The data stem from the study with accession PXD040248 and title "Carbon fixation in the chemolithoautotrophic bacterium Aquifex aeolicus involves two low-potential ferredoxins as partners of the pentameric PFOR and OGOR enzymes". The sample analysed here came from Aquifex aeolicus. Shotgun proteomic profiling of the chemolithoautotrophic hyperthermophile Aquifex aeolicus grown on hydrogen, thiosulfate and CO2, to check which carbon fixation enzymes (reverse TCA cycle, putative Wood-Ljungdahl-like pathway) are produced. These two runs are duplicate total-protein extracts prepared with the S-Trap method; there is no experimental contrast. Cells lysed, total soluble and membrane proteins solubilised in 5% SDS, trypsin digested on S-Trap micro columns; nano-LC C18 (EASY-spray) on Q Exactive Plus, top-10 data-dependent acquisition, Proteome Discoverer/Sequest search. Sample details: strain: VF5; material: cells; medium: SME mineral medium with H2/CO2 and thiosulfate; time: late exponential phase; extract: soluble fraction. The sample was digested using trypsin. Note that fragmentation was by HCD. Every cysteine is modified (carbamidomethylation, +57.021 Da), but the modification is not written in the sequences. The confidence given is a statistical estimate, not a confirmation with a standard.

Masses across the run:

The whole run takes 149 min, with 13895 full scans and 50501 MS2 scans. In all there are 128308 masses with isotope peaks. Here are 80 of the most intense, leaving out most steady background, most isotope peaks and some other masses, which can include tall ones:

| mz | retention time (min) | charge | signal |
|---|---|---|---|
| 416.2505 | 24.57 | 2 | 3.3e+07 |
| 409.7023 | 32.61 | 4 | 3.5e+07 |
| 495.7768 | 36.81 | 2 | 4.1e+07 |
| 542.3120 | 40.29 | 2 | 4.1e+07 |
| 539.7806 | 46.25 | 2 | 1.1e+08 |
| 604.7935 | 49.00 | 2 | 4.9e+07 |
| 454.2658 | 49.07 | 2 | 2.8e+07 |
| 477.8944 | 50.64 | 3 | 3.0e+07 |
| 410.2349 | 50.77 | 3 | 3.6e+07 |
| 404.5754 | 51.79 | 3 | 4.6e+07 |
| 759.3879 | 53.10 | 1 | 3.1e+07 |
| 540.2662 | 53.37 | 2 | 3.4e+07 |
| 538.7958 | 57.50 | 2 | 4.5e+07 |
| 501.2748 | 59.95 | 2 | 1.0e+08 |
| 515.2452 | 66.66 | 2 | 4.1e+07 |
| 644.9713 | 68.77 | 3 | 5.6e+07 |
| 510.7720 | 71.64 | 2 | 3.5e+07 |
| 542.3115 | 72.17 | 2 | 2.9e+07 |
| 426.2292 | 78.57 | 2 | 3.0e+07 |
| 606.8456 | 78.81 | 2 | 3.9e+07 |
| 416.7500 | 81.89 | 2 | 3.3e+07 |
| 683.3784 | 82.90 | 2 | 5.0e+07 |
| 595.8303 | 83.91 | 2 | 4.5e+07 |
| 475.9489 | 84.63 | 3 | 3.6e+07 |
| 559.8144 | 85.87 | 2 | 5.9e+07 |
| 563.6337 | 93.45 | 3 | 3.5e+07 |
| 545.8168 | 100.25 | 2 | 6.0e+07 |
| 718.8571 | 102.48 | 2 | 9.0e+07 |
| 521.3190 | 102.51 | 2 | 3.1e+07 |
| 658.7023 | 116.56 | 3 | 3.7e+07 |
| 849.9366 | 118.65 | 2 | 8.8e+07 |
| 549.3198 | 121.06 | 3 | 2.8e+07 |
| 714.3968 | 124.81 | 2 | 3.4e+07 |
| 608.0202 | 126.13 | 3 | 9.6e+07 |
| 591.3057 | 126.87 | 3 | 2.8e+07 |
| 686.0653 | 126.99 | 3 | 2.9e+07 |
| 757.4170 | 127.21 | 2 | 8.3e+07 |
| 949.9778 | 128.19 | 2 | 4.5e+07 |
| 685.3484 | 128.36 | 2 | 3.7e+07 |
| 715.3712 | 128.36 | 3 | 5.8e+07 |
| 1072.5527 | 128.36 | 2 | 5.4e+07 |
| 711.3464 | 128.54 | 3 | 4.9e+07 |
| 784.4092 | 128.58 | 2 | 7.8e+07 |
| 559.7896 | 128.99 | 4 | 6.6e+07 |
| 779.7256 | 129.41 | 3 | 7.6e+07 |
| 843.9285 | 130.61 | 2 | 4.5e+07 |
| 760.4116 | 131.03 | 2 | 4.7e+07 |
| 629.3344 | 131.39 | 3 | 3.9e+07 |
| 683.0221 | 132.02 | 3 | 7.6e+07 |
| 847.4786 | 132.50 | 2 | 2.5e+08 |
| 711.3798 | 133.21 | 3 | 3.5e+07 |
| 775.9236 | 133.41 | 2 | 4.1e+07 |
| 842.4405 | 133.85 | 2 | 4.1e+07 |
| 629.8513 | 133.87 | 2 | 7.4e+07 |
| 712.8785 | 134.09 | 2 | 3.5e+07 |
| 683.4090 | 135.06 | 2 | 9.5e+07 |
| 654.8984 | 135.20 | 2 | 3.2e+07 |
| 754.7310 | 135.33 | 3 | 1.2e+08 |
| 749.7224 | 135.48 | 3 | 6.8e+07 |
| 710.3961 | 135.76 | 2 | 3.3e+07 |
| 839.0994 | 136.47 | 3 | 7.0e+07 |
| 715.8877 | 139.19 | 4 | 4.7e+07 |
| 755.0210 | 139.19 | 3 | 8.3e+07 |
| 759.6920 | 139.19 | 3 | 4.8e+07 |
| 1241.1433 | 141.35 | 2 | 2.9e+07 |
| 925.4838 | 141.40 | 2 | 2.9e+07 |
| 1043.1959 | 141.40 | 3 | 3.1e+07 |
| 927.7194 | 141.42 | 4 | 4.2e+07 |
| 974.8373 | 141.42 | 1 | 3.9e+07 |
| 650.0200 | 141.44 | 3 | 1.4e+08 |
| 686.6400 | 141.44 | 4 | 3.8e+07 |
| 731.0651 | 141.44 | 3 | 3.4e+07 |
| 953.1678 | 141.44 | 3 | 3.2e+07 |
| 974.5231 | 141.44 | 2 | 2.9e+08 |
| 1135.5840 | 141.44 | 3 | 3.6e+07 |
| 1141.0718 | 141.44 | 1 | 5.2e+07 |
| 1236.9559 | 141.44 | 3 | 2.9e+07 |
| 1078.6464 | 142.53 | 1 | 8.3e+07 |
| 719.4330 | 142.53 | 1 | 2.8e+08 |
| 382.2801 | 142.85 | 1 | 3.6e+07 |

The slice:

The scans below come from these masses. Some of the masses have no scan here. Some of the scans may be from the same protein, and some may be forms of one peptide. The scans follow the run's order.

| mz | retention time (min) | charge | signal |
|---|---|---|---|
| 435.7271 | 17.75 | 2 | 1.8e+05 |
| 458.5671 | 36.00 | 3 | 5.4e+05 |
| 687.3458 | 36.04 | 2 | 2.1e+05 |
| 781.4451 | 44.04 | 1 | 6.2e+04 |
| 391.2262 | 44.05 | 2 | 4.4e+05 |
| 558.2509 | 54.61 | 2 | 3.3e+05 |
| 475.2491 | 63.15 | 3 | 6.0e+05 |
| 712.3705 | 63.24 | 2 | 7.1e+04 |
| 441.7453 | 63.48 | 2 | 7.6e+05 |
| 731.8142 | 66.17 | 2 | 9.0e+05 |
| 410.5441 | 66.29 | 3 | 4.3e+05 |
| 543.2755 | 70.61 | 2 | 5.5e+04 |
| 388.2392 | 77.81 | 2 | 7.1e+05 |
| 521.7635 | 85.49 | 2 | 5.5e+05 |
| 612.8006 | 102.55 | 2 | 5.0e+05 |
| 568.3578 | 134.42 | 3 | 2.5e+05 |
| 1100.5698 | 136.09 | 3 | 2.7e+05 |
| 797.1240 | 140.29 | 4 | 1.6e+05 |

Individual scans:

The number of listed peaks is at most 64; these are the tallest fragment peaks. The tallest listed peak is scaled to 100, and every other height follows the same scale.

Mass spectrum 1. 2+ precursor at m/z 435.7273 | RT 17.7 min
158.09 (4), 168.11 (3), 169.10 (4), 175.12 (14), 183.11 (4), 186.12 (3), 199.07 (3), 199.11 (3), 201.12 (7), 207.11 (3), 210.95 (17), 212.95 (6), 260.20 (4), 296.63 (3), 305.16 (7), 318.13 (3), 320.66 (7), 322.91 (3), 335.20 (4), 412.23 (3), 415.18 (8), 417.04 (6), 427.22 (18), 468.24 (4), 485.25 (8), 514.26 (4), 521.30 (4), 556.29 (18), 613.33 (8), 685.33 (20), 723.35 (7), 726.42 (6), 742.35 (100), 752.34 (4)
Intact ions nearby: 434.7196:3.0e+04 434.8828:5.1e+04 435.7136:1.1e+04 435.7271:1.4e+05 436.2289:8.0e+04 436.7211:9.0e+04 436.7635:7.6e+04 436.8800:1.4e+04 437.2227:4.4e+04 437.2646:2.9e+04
Call: KGEAYFR (prob. 0.99)
From: Shikimate kinase (aroK, O67925)
Peaks accounted for: 158.09 -> y1-NH3+, 168.11 -> b2-H2O+, 169.10 -> b2-NH3+, 175.12 -> y1+, 186.12 -> b2+, 305.16 -> y2-NH3+, 427.22 -> p-NH3++, 485.25 -> y3+, 556.29 -> y4+, 685.33 -> y5+, 742.35 -> y6+

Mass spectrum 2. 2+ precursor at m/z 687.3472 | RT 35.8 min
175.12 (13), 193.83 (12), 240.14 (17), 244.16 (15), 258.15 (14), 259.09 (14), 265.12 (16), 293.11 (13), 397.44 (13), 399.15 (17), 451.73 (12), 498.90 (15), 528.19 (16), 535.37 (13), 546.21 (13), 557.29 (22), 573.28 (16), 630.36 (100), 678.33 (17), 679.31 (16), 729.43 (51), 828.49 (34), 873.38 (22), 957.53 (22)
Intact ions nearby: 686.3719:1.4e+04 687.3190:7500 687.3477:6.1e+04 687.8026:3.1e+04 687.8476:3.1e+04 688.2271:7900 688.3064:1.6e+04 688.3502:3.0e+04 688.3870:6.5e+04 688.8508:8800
Call: ESAEEVVPTKER (prob. 0.90)
From: Small ribosomal subunit protein uS2 (rpsB, O67809)
Peaks accounted for: 175.12 -> y1+, 240.14 -> internal-KE-H2O, 258.15 -> internal-KE, 259.09 -> internal-EE, 399.15 -> b4-H2O+, 528.19 -> b5-H2O+, 546.21 -> b5+, 630.36 -> y5+, 729.43 -> y6+, 828.49 -> y7+, 957.53 -> y8+

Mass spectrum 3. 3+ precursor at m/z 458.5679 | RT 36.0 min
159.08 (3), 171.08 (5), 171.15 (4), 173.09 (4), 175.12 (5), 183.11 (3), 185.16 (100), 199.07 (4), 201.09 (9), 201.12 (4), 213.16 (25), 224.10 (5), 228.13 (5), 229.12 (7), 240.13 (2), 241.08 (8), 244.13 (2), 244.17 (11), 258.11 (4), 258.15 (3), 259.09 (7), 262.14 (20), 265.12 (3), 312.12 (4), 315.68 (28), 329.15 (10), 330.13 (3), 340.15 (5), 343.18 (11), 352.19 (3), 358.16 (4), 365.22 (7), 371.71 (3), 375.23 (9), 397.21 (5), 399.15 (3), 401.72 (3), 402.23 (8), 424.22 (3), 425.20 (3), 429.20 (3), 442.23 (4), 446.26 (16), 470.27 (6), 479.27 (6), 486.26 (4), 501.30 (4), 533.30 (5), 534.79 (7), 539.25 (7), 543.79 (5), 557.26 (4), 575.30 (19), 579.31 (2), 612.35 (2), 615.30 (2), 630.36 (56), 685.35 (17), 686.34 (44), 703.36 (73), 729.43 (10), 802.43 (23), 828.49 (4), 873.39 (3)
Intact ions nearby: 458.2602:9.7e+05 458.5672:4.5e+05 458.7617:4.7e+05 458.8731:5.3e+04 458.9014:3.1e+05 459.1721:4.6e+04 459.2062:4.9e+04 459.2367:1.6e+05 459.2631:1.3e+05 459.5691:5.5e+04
The same neutral mass as scan 2, in a different charge state and at about the same time. The peaks in common include that scan's y1+, y5+, y6+ and y7+.
Call: ESAEEVVPTKER (prob. 0.99)
From: Small ribosomal subunit protein uS2 (rpsB, O67809)
Peaks accounted for: 175.12 -> y1+, 199.07 -> b2-H2O+, 312.12 -> internal-AEE-H2O, 315.68 -> y5++, 330.13 -> internal-AEE, 340.15 -> internal-EEV-H2O, 358.16 -> internal-EEV, 365.22 -> y6++, 399.15 -> b4-H2O+, 429.20 -> internal-AEEV, 470.27 -> y8-H2O++, 479.27 -> y8++, 533.30 -> y4+, 534.79 -> y9-H2O++, 543.79 -> y9++, 579.31 -> y10++, 612.35 -> y5-H2O+, 630.36 -> y5+, 729.43 -> y6+, 828.49 -> y7+

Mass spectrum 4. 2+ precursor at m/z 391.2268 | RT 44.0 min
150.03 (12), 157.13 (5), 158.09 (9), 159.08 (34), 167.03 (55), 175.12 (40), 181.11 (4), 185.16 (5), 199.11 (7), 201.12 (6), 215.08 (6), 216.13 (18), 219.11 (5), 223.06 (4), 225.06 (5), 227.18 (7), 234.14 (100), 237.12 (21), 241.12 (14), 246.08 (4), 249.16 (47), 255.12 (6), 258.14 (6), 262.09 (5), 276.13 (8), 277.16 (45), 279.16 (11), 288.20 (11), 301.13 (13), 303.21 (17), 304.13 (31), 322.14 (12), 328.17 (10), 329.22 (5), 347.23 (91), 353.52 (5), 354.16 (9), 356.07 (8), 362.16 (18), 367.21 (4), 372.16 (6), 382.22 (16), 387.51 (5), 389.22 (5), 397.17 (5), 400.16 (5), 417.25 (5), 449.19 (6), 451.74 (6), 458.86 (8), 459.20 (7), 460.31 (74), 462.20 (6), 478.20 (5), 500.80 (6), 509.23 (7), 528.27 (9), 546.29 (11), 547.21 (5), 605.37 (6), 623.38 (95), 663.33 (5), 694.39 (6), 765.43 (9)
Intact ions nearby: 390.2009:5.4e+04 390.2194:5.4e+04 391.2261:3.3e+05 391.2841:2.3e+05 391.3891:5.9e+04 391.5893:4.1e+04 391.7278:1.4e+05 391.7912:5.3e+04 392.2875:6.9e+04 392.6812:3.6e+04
Call: GTYLLSK (prob. 0.95)
From: Dihydroorotate dehydrogenase B (NAD(+)), electron transfer subunit homolog (aq_1305, O67329)
Peaks accounted for: 159.08 -> b2+, 201.12 -> internal-LS, 216.13 -> y2-H2O+, 227.18 -> internal-LL, 234.14 -> y2+, 249.16 -> internal-YL-CO, 277.16 -> internal-YL, 304.13 -> b3-H2O+, 322.14 -> b3+, 329.22 -> y3-H2O+, 347.23 -> y3+, 382.22 -> p-H2O++, 460.31 -> y4+, 605.37 -> y5-H2O+, 623.38 -> y5+

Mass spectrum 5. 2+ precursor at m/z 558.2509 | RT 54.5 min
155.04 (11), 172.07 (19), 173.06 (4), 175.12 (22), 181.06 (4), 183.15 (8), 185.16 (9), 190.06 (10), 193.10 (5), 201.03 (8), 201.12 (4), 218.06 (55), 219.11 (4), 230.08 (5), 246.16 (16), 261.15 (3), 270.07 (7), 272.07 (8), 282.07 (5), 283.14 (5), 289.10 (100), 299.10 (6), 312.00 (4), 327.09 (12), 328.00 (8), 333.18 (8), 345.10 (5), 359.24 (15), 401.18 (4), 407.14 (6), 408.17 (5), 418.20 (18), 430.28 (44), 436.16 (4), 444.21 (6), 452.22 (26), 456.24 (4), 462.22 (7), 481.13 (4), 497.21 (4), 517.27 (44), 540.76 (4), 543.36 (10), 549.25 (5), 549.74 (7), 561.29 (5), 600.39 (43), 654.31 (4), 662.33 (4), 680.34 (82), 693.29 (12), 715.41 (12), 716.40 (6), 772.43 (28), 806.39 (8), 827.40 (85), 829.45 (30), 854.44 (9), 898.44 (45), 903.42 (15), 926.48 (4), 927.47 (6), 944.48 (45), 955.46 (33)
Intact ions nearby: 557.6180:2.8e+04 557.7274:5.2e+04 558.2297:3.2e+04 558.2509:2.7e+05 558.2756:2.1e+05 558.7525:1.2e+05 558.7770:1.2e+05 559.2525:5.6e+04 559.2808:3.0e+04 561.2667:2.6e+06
Call: CGAFYVNER (prob. 0.99)
From: Small ribosomal subunit protein uS2 (rpsB, O67809)
Peaks accounted for: 175.12 -> y1+, 190.06 -> a2+, 218.06 -> b2+, 219.11 -> internal-AF, 289.10 -> b3+, 401.18 -> y3-NH3+, 408.17 -> a4+, 418.20 -> y3+, 436.16 -> b4+, 517.27 -> y4+, 549.25 -> p-H2O++, 549.74 -> p-NH3++, 662.33 -> y5-H2O+, 680.34 -> y5+, 827.40 -> y6+, 898.44 -> y7+, 955.46 -> y8+

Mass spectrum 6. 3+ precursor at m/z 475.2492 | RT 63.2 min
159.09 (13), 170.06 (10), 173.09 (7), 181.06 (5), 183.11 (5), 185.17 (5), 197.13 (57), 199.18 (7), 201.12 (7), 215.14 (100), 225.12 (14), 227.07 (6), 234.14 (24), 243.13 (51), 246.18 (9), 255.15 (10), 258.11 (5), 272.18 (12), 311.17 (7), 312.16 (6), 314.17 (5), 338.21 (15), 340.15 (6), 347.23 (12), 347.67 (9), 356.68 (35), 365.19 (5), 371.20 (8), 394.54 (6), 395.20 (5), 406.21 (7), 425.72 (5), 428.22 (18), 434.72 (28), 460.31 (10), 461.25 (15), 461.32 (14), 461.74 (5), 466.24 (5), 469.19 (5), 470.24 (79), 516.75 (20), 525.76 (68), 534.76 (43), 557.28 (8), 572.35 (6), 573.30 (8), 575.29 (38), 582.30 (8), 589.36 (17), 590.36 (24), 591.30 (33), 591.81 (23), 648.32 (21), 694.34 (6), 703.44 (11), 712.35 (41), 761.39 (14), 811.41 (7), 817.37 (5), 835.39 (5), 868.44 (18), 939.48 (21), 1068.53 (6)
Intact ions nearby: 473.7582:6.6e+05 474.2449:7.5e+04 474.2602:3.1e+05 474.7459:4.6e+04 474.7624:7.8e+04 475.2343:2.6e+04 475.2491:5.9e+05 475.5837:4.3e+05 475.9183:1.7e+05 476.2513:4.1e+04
Call: ELLEAGVHFGHSK (prob. 0.99)
From: Small ribosomal subunit protein uS2 (rpsB, O67809)
Peaks accounted for: 215.14 -> a2+, 225.12 -> b2-H2O+, 234.14 -> y2+, 243.13 -> b2+, 258.11 -> internal-EAG, 314.17 -> internal-LEA, 338.21 -> b3-H2O+, 347.67 -> y6-H2O++, 356.68 -> y6++, 365.19 -> internal-AGVH, 394.54 -> y11+++, 406.21 -> y7++, 425.72 -> y8-H2O++, 428.22 -> y4+, 434.72 -> y8++, 470.24 -> y9++, 525.76 -> y10-H2O++, 534.76 -> y10++, 557.28 -> y5-H2O+, 575.29 -> y5+, 582.30 -> y11-H2O++, 591.30 -> y11++, 694.34 -> y6-H2O+, 712.35 -> y6+, 868.44 -> y8+, 939.48 -> y9+, 1068.53 -> y10+

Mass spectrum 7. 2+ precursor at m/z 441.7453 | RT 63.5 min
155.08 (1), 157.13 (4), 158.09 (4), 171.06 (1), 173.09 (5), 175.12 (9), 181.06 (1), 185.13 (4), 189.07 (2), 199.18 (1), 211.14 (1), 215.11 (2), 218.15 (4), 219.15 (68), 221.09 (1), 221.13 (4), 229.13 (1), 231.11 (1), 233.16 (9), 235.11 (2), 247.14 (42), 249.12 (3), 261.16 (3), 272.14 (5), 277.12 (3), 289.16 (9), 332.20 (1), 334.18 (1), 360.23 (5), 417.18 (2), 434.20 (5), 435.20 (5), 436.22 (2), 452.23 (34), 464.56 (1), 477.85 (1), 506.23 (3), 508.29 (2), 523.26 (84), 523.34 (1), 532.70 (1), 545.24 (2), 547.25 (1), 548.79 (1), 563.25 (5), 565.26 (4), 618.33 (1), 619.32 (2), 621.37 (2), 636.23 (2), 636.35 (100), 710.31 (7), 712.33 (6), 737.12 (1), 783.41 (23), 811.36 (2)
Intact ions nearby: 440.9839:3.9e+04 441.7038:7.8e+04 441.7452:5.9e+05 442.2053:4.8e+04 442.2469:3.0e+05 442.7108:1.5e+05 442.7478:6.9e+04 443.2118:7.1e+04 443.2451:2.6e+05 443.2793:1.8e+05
Call: VFIAYGGR (prob. 0.99)
From: Dihydroorotate dehydrogenase B (NAD(+)), electron transfer subunit homolog (aq_1305, O67329)
Peaks accounted for: 157.13 -> internal-IA-CO, 158.09 -> y1-NH3+, 175.12 -> y1+, 185.13 -> internal-IA, 215.11 -> y2-NH3+, 219.15 -> a2+, 221.09 -> internal-YG, 233.16 -> internal-FI-CO, 235.11 -> internal-AY, 247.14 -> b2+, 261.16 -> internal-FI, 272.14 -> y3-NH3+, 289.16 -> y3+, 332.20 -> internal-FIA, 360.23 -> b3+, 435.20 -> y4-NH3+, 452.23 -> y4+, 506.23 -> y5-NH3+, 523.26 -> y5+, 619.32 -> y6-NH3+, 636.35 -> y6+, 783.41 -> y7+

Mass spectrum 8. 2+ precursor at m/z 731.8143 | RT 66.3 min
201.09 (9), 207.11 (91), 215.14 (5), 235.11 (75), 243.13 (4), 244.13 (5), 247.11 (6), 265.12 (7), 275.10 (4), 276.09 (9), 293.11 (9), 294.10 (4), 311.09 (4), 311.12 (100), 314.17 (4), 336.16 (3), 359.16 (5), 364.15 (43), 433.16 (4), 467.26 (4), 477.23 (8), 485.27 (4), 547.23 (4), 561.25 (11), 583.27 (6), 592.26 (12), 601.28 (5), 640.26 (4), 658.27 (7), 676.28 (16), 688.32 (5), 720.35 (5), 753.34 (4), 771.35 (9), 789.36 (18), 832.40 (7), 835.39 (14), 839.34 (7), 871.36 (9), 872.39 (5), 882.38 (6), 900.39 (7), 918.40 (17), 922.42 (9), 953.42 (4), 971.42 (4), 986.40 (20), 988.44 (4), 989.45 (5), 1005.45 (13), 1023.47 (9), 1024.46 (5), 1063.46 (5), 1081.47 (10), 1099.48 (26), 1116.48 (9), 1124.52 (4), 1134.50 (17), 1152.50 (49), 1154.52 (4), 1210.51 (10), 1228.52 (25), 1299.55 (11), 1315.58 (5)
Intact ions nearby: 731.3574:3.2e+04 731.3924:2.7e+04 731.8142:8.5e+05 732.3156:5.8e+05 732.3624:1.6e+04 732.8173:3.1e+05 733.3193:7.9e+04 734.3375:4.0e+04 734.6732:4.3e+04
Call: YAELDKDSTEYE (prob. 0.99)
From: Small ribosomal subunit protein uS2 (rpsB, O67809)
Peaks accounted for: 201.09 -> internal-AE, 207.11 -> a2+, 215.14 -> internal-EL-CO, 235.11 -> b2+, 243.13 -> internal-EL, 244.13 -> internal-DK, 293.11 -> y2-H2O+, 311.12 -> y2+, 314.17 -> internal-AEL, 336.16 -> a3+, 359.16 -> internal-DKD, 364.15 -> b3+, 433.16 -> internal-DSTE, 477.23 -> b4+, 592.26 -> b5+, 720.35 -> b6+, 835.39 -> b7+, 871.36 -> y7+, 922.42 -> b8+, 986.40 -> y8+, 1005.45 -> b9-H2O+, 1023.47 -> b9+, 1081.47 -> y9-H2O+, 1099.48 -> y9+, 1124.52 -> a10+, 1134.50 -> b10-H2O+, 1152.50 -> b10+, 1210.51 -> y10-H2O+, 1228.52 -> y10+, 1299.55 -> y11+, 1315.58 -> b11+

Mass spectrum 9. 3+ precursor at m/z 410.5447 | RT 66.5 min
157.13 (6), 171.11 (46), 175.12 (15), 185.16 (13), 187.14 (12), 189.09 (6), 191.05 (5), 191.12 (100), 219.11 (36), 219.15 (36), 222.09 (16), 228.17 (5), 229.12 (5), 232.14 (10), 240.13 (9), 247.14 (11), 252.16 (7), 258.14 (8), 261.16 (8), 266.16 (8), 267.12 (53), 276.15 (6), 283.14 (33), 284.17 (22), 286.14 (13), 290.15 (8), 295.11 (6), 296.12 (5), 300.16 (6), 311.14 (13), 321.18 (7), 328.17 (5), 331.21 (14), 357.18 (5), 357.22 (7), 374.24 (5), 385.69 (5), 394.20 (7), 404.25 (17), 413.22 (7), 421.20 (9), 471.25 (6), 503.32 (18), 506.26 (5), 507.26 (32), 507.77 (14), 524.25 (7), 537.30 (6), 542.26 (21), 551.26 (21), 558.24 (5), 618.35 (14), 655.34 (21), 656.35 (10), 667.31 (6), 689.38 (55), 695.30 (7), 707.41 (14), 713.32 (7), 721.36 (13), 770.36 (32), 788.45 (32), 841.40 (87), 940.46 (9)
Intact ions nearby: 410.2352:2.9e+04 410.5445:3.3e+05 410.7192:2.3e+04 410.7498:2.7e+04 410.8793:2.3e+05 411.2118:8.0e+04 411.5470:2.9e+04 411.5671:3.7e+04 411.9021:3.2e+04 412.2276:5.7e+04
Call: AFAVADIEEHK (prob. 0.99)
From: Dihydroorotate dehydrogenase B (NAD(+)), electron transfer subunit homolog (aq_1305, O67329)
Peaks accounted for: 191.12 -> a2+, 219.11 -> b2+, 266.16 -> y2-H2O+, 284.17 -> y2+, 286.14 -> internal-VAD, 290.15 -> b3+, 300.16 -> internal-ADI, 328.17 -> y5++, 357.18 -> internal-AVAD, 385.69 -> y6++, 413.22 -> y3+, 421.20 -> y7++, 506.26 -> y9++, 524.25 -> y4-H2O+, 542.26 -> y4+, 655.34 -> y5+, 770.36 -> y6+, 841.40 -> y7+, 940.46 -> y8+

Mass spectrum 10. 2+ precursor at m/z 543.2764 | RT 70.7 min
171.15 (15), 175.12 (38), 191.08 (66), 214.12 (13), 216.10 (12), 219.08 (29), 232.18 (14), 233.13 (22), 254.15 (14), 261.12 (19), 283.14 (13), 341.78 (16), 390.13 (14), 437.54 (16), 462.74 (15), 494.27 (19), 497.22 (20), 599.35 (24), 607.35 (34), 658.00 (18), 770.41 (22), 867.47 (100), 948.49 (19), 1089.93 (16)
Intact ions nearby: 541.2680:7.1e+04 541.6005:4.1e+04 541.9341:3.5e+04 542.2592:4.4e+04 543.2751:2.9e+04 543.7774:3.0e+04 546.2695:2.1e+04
Call: M(ox)APYIYGVR (prob. 0.99)
From: Small ribosomal subunit protein uS2 (rpsB, O67809)
Peaks accounted for: 175.12 -> y1+, 191.08 -> a2+, 219.08 -> b2+, 233.13 -> internal-PY-CO, 261.12 -> internal-PY, 494.27 -> y4+, 607.35 -> y5+, 770.41 -> y6+, 867.47 -> y7+

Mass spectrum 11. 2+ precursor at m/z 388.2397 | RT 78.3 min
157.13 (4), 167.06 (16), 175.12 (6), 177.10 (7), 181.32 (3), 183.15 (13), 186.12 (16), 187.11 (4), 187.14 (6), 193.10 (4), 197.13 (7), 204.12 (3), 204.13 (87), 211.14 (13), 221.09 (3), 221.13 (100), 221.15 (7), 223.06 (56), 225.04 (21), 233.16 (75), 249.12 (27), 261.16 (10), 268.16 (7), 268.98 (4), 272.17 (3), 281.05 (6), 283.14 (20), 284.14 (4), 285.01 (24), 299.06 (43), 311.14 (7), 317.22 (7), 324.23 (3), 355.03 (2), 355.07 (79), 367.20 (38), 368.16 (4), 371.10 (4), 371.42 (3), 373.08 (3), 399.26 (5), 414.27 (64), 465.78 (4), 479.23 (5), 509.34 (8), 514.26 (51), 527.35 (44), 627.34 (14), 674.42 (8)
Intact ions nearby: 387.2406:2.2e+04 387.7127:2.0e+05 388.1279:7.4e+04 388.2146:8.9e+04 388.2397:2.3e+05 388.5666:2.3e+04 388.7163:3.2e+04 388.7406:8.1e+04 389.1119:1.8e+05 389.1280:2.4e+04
Call: TFLPLGK (prob. 0.99)
From: Dihydroorotate dehydrogenase B (NAD(+)), electron transfer subunit homolog (aq_1305, O67329)
Peaks accounted for: 186.12 -> y2-H2O+, 187.11 -> y2-NH3+, 204.13 -> y2+, 221.13 -> a2+, 249.12 -> b2+, 268.16 -> internal-PLG, 317.22 -> y3+, 324.23 -> internal-LPL, 414.27 -> y4+, 527.35 -> y5+, 674.42 -> y6+

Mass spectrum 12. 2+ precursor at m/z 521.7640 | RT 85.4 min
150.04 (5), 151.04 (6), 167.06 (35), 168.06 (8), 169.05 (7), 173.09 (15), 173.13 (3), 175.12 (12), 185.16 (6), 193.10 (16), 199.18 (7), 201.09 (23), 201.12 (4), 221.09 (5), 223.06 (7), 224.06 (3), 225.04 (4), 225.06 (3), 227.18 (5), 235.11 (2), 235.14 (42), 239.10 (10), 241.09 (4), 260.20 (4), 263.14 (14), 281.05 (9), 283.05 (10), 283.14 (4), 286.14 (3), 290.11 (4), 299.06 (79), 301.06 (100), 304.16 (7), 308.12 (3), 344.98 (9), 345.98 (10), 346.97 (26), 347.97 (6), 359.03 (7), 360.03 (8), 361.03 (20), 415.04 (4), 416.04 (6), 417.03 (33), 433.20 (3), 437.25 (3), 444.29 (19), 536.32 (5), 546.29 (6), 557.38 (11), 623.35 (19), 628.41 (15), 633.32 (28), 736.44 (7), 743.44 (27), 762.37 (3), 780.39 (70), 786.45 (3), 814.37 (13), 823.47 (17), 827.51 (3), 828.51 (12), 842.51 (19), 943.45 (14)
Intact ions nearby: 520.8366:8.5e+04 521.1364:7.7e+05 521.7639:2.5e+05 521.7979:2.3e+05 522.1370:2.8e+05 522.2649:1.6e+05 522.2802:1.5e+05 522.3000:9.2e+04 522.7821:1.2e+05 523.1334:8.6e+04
Call: VYFSLEER (prob. 0.99)
From: Dihydroorotate dehydrogenase B (NAD(+)), electron transfer subunit homolog (aq_1305, O67329)
Peaks accounted for: 175.12 -> y1+, 235.14 -> a2+, 263.14 -> b2+, 304.16 -> y2+, 433.20 -> y3+, 546.29 -> y4+, 633.32 -> y5+, 762.37 -> y6-H2O+, 780.39 -> y6+, 943.45 -> y7+
Probably mixed in: GYSLSVVYR, 2+, precursor 522.28. Ions: 221.09 -> b2+, 308.12 -> b3+, 437.25 -> y3+, 536.32 -> y4+, 623.35 -> y5+, 736.44 -> y6+, 823.47 -> y7+

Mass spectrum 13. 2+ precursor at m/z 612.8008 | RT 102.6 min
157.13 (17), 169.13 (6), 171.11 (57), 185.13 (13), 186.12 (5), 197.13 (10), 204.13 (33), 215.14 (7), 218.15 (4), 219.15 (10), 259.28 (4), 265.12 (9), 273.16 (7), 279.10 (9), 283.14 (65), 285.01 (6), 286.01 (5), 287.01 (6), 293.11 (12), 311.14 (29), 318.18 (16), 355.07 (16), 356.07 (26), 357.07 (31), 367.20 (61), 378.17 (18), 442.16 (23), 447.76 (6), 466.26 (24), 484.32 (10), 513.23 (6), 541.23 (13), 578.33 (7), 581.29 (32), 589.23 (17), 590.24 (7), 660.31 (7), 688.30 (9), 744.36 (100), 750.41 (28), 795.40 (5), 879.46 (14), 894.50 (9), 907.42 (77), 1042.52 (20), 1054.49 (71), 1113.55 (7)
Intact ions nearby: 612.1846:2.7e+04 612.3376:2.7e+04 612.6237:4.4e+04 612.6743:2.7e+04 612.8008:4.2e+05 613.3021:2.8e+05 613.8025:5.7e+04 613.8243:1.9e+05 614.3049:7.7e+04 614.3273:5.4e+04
Call: AVFYYDVYGK (prob. 0.99)
From: Dihydroorotate dehydrogenase B (NAD(+)), electron transfer subunit homolog (aq_1305, O67329)
Peaks accounted for: 171.11 -> b2+, 186.12 -> y2-H2O+, 204.13 -> y2+, 279.10 -> internal-YD, 283.14 -> internal-FY-CO, 311.14 -> internal-FY, 318.18 -> b3+, 367.20 -> y3+, 378.17 -> internal-YDV, 442.16 -> internal-YYD, 466.26 -> y4+, 541.23 -> internal-YYDV, 581.29 -> y5+, 589.23 -> internal-FYYD, 744.36 -> y6+, 907.42 -> y7+, 1054.49 -> y8+

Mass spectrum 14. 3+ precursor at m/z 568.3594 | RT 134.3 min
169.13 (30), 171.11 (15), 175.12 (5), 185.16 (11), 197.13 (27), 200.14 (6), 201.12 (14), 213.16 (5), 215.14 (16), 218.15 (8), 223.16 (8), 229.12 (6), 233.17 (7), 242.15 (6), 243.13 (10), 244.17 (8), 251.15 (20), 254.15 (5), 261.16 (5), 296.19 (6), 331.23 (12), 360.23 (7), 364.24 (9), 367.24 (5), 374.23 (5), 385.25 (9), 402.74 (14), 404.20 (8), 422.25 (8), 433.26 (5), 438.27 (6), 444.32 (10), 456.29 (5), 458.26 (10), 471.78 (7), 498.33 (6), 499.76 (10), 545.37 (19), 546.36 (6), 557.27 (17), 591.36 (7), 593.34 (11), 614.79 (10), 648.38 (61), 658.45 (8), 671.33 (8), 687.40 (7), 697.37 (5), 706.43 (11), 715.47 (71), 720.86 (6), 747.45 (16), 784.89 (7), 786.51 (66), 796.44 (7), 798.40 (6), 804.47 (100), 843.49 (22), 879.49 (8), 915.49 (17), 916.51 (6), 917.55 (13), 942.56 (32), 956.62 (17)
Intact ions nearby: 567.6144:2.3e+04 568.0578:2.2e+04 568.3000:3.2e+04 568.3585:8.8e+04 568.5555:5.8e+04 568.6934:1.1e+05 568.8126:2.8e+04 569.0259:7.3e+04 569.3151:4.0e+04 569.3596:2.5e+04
Call: HLLIGGGVGLAGLTLLAK (prob. 0.99)
From: Dihydroorotate dehydrogenase B (NAD(+)), electron transfer subunit homolog (aq_1305, O67329)
Peaks accounted for: 171.11 -> internal-IG, 197.13 -> internal-LT-H2O, 200.14 -> y2-H2O+, 201.12 -> y2-NH3+, 215.14 -> internal-LT, 218.15 -> y2+, 223.16 -> a2+, 242.15 -> internal-GLA, 251.15 -> b2+, 296.19 -> b6++, 331.23 -> y3+, 364.24 -> b3+, 374.23 -> b8++, 385.25 -> y8-NH3++, 402.74 -> b9++, 444.32 -> y4+, 545.37 -> y5+, 591.36 -> b6+, 648.38 -> b7+, 658.45 -> y6+, 715.47 -> y7+, 747.45 -> b8+, 786.51 -> y8+, 804.47 -> b9+, 917.55 -> b10+, 956.62 -> y10+

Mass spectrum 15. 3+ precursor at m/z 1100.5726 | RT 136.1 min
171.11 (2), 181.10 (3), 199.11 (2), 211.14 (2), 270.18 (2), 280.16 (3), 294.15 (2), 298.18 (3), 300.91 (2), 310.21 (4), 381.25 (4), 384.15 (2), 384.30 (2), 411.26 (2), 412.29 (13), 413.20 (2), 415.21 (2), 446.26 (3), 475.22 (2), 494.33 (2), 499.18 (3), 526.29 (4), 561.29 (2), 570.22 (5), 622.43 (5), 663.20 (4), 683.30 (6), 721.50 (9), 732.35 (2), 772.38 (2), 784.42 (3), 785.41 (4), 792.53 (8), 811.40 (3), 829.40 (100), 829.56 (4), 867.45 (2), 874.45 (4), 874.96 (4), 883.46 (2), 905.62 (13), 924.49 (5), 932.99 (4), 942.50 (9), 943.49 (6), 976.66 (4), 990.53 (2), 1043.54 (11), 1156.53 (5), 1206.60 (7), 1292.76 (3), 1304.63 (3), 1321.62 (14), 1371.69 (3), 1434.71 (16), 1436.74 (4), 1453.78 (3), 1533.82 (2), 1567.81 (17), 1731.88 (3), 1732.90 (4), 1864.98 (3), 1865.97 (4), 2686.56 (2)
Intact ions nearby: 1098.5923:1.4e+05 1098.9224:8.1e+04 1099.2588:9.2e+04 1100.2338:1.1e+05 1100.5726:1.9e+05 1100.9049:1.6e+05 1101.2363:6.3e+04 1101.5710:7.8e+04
Call: KLGIPIVAIADSNCDPTVIDYTIPGNDDAIK as its M+1 isotope (prob. 0.99)
From: Small ribosomal subunit protein uS2 (rpsB, O67809)
Peaks accounted for: 171.11 -> internal-LG, 181.10 -> internal-PT-H2O, 199.11 -> internal-PT, 211.14 -> internal-IP, 280.16 -> internal-PTV-H2O, 298.18 -> internal-PTV, 310.21 -> internal-PIV, 381.25 -> internal-LGIP, 384.15 -> internal-PGND, 384.30 -> a4+, 412.29 -> b4+, 413.20 -> internal-DPTV, 415.21 -> y8++, 446.26 -> y4+, 494.33 -> internal-PIVAI, 499.18 -> internal-PGNDD, 526.29 -> internal-PTVID, 561.29 -> y5+, 570.22 -> internal-PGNDDA, 622.43 -> b6+, 721.50 -> b7+, 732.35 -> y7+, 784.42 -> b15++, 792.53 -> b8+, 811.40 -> y8-H2O+, 829.40 -> y8+, 874.45 -> b17-H2O++, 874.96 -> b17-NH3++, 883.46 -> b17++, 905.62 -> b9+, 924.49 -> y9-H2O+, 932.99 -> b18++, 942.50 -> y9+, 976.66 -> b10+, 1043.54 -> y10+, 1206.60 -> y11+, 1292.76 -> b13+, 1321.62 -> y12+, 1434.71 -> y13+, 1567.81 -> b15+, 1731.88 -> y16+, 1864.98 -> b18+

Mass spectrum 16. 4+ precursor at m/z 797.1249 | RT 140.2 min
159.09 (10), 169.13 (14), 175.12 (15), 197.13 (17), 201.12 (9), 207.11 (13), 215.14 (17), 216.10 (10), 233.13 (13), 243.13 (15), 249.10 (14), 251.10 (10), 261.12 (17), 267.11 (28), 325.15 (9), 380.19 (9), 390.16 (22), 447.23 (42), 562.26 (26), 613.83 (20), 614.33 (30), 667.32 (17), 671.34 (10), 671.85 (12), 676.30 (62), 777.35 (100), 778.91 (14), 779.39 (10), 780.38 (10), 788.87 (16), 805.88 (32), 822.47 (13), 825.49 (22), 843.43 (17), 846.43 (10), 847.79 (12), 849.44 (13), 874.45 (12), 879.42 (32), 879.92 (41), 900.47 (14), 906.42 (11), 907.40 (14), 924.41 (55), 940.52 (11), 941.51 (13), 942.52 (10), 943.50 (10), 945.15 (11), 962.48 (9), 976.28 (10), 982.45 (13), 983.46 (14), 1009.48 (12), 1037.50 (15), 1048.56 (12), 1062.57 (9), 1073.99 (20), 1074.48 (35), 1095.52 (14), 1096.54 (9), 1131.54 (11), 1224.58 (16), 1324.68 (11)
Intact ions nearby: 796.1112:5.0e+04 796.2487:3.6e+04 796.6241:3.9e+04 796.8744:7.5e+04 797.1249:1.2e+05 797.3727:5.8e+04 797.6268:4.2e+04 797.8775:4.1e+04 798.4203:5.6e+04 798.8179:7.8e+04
Call: EHLGMVEWLEKEEFPYELFTNDGSAGR as its M+2 isotope (prob. 0.99)
From: Dihydroorotate dehydrogenase B (NAD(+)), electron transfer subunit homolog (aq_1305, O67329)
Peaks accounted for: 159.09 -> imm. W, 175.12 -> y1+, 215.14 -> internal-LE-CO, 216.10 -> internal-TN, 233.13 -> internal-PY-CO, 243.13 -> internal-LE, 249.10 -> b2-H2O+, 261.12 -> internal-PY, 267.11 -> b2+, 380.19 -> b3+, 390.16 -> internal-PYE, 447.23 -> y5+, 562.26 -> y6+, 667.32 -> b6+, 676.30 -> y7+, 777.35 -> y8+, 805.88 -> b13++, 879.42 -> b14++, 879.92 -> b14++ isotope, 906.42 -> y9-H2O+, 907.40 -> y9-NH3+, 924.41 -> y9+, 982.45 -> b8+, 983.46 -> b8+ isotope, 1009.48 -> b16++, 1037.50 -> y10+, 1073.99 -> b17++, 1095.52 -> b9+, 1224.58 -> b10+

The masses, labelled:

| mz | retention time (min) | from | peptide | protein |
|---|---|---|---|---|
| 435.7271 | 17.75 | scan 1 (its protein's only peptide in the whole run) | KGEAYFR | aroK (rests on one peptide) |
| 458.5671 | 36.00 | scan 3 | ESAEEVVPTKER | rpsB |
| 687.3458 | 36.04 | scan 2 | ESAEEVVPTKER | rpsB |
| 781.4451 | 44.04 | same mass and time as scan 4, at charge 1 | GTYLLSK | aq_1305 |
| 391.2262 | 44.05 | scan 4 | GTYLLSK | aq_1305 |
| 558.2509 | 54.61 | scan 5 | CGAFYVNER | rpsB |
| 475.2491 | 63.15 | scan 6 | ELLEAGVHFGHSK | rpsB |
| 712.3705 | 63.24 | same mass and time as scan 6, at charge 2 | ELLEAGVHFGHSK | rpsB |
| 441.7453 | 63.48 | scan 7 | VFIAYGGR | aq_1305 |
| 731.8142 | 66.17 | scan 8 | YAELDKDSTEYE | rpsB |
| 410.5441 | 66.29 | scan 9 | AFAVADIEEHK | aq_1305 |
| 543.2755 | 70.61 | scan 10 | M(ox)APYIYGVR | rpsB |
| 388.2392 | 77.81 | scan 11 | TFLPLGK | aq_1305 |
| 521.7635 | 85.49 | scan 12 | VYFSLEER | aq_1305 |
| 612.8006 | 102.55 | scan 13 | AVFYYDVYGK | aq_1305 |
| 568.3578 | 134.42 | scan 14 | HLLIGGGVGLAGLTLLAK | aq_1305 |
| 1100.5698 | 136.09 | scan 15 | KLGIPIVAIADSNCDPTVIDYTIPGNDDAIK as its M+1 isotope | rpsB |
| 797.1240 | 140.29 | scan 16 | EHLGMVEWLEKEEFPYELFTNDGSAGR as its M+2 isotope | aq_1305 |

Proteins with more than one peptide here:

- Scans 2, 3, 5, 6, 8, 10 and 15: 6 peptides of Small ribosomal subunit protein uS2 (rpsB, O67809). These scans cover residues 8-20, 27-35, 87-95, 178-208, 229-240 and 263-274 of its 274 residues.
- Scans 4, 7, 9, 11, 12, 13, 14 and 16: 8 peptides of Dihydroorotate dehydrogenase B (NAD(+)), electron transfer subunit homolog (aq_1305, O67329). These scans cover residues 55-82, 91-97, 107-124, 133-140, 143-169 and 207-214 of its 251 residues.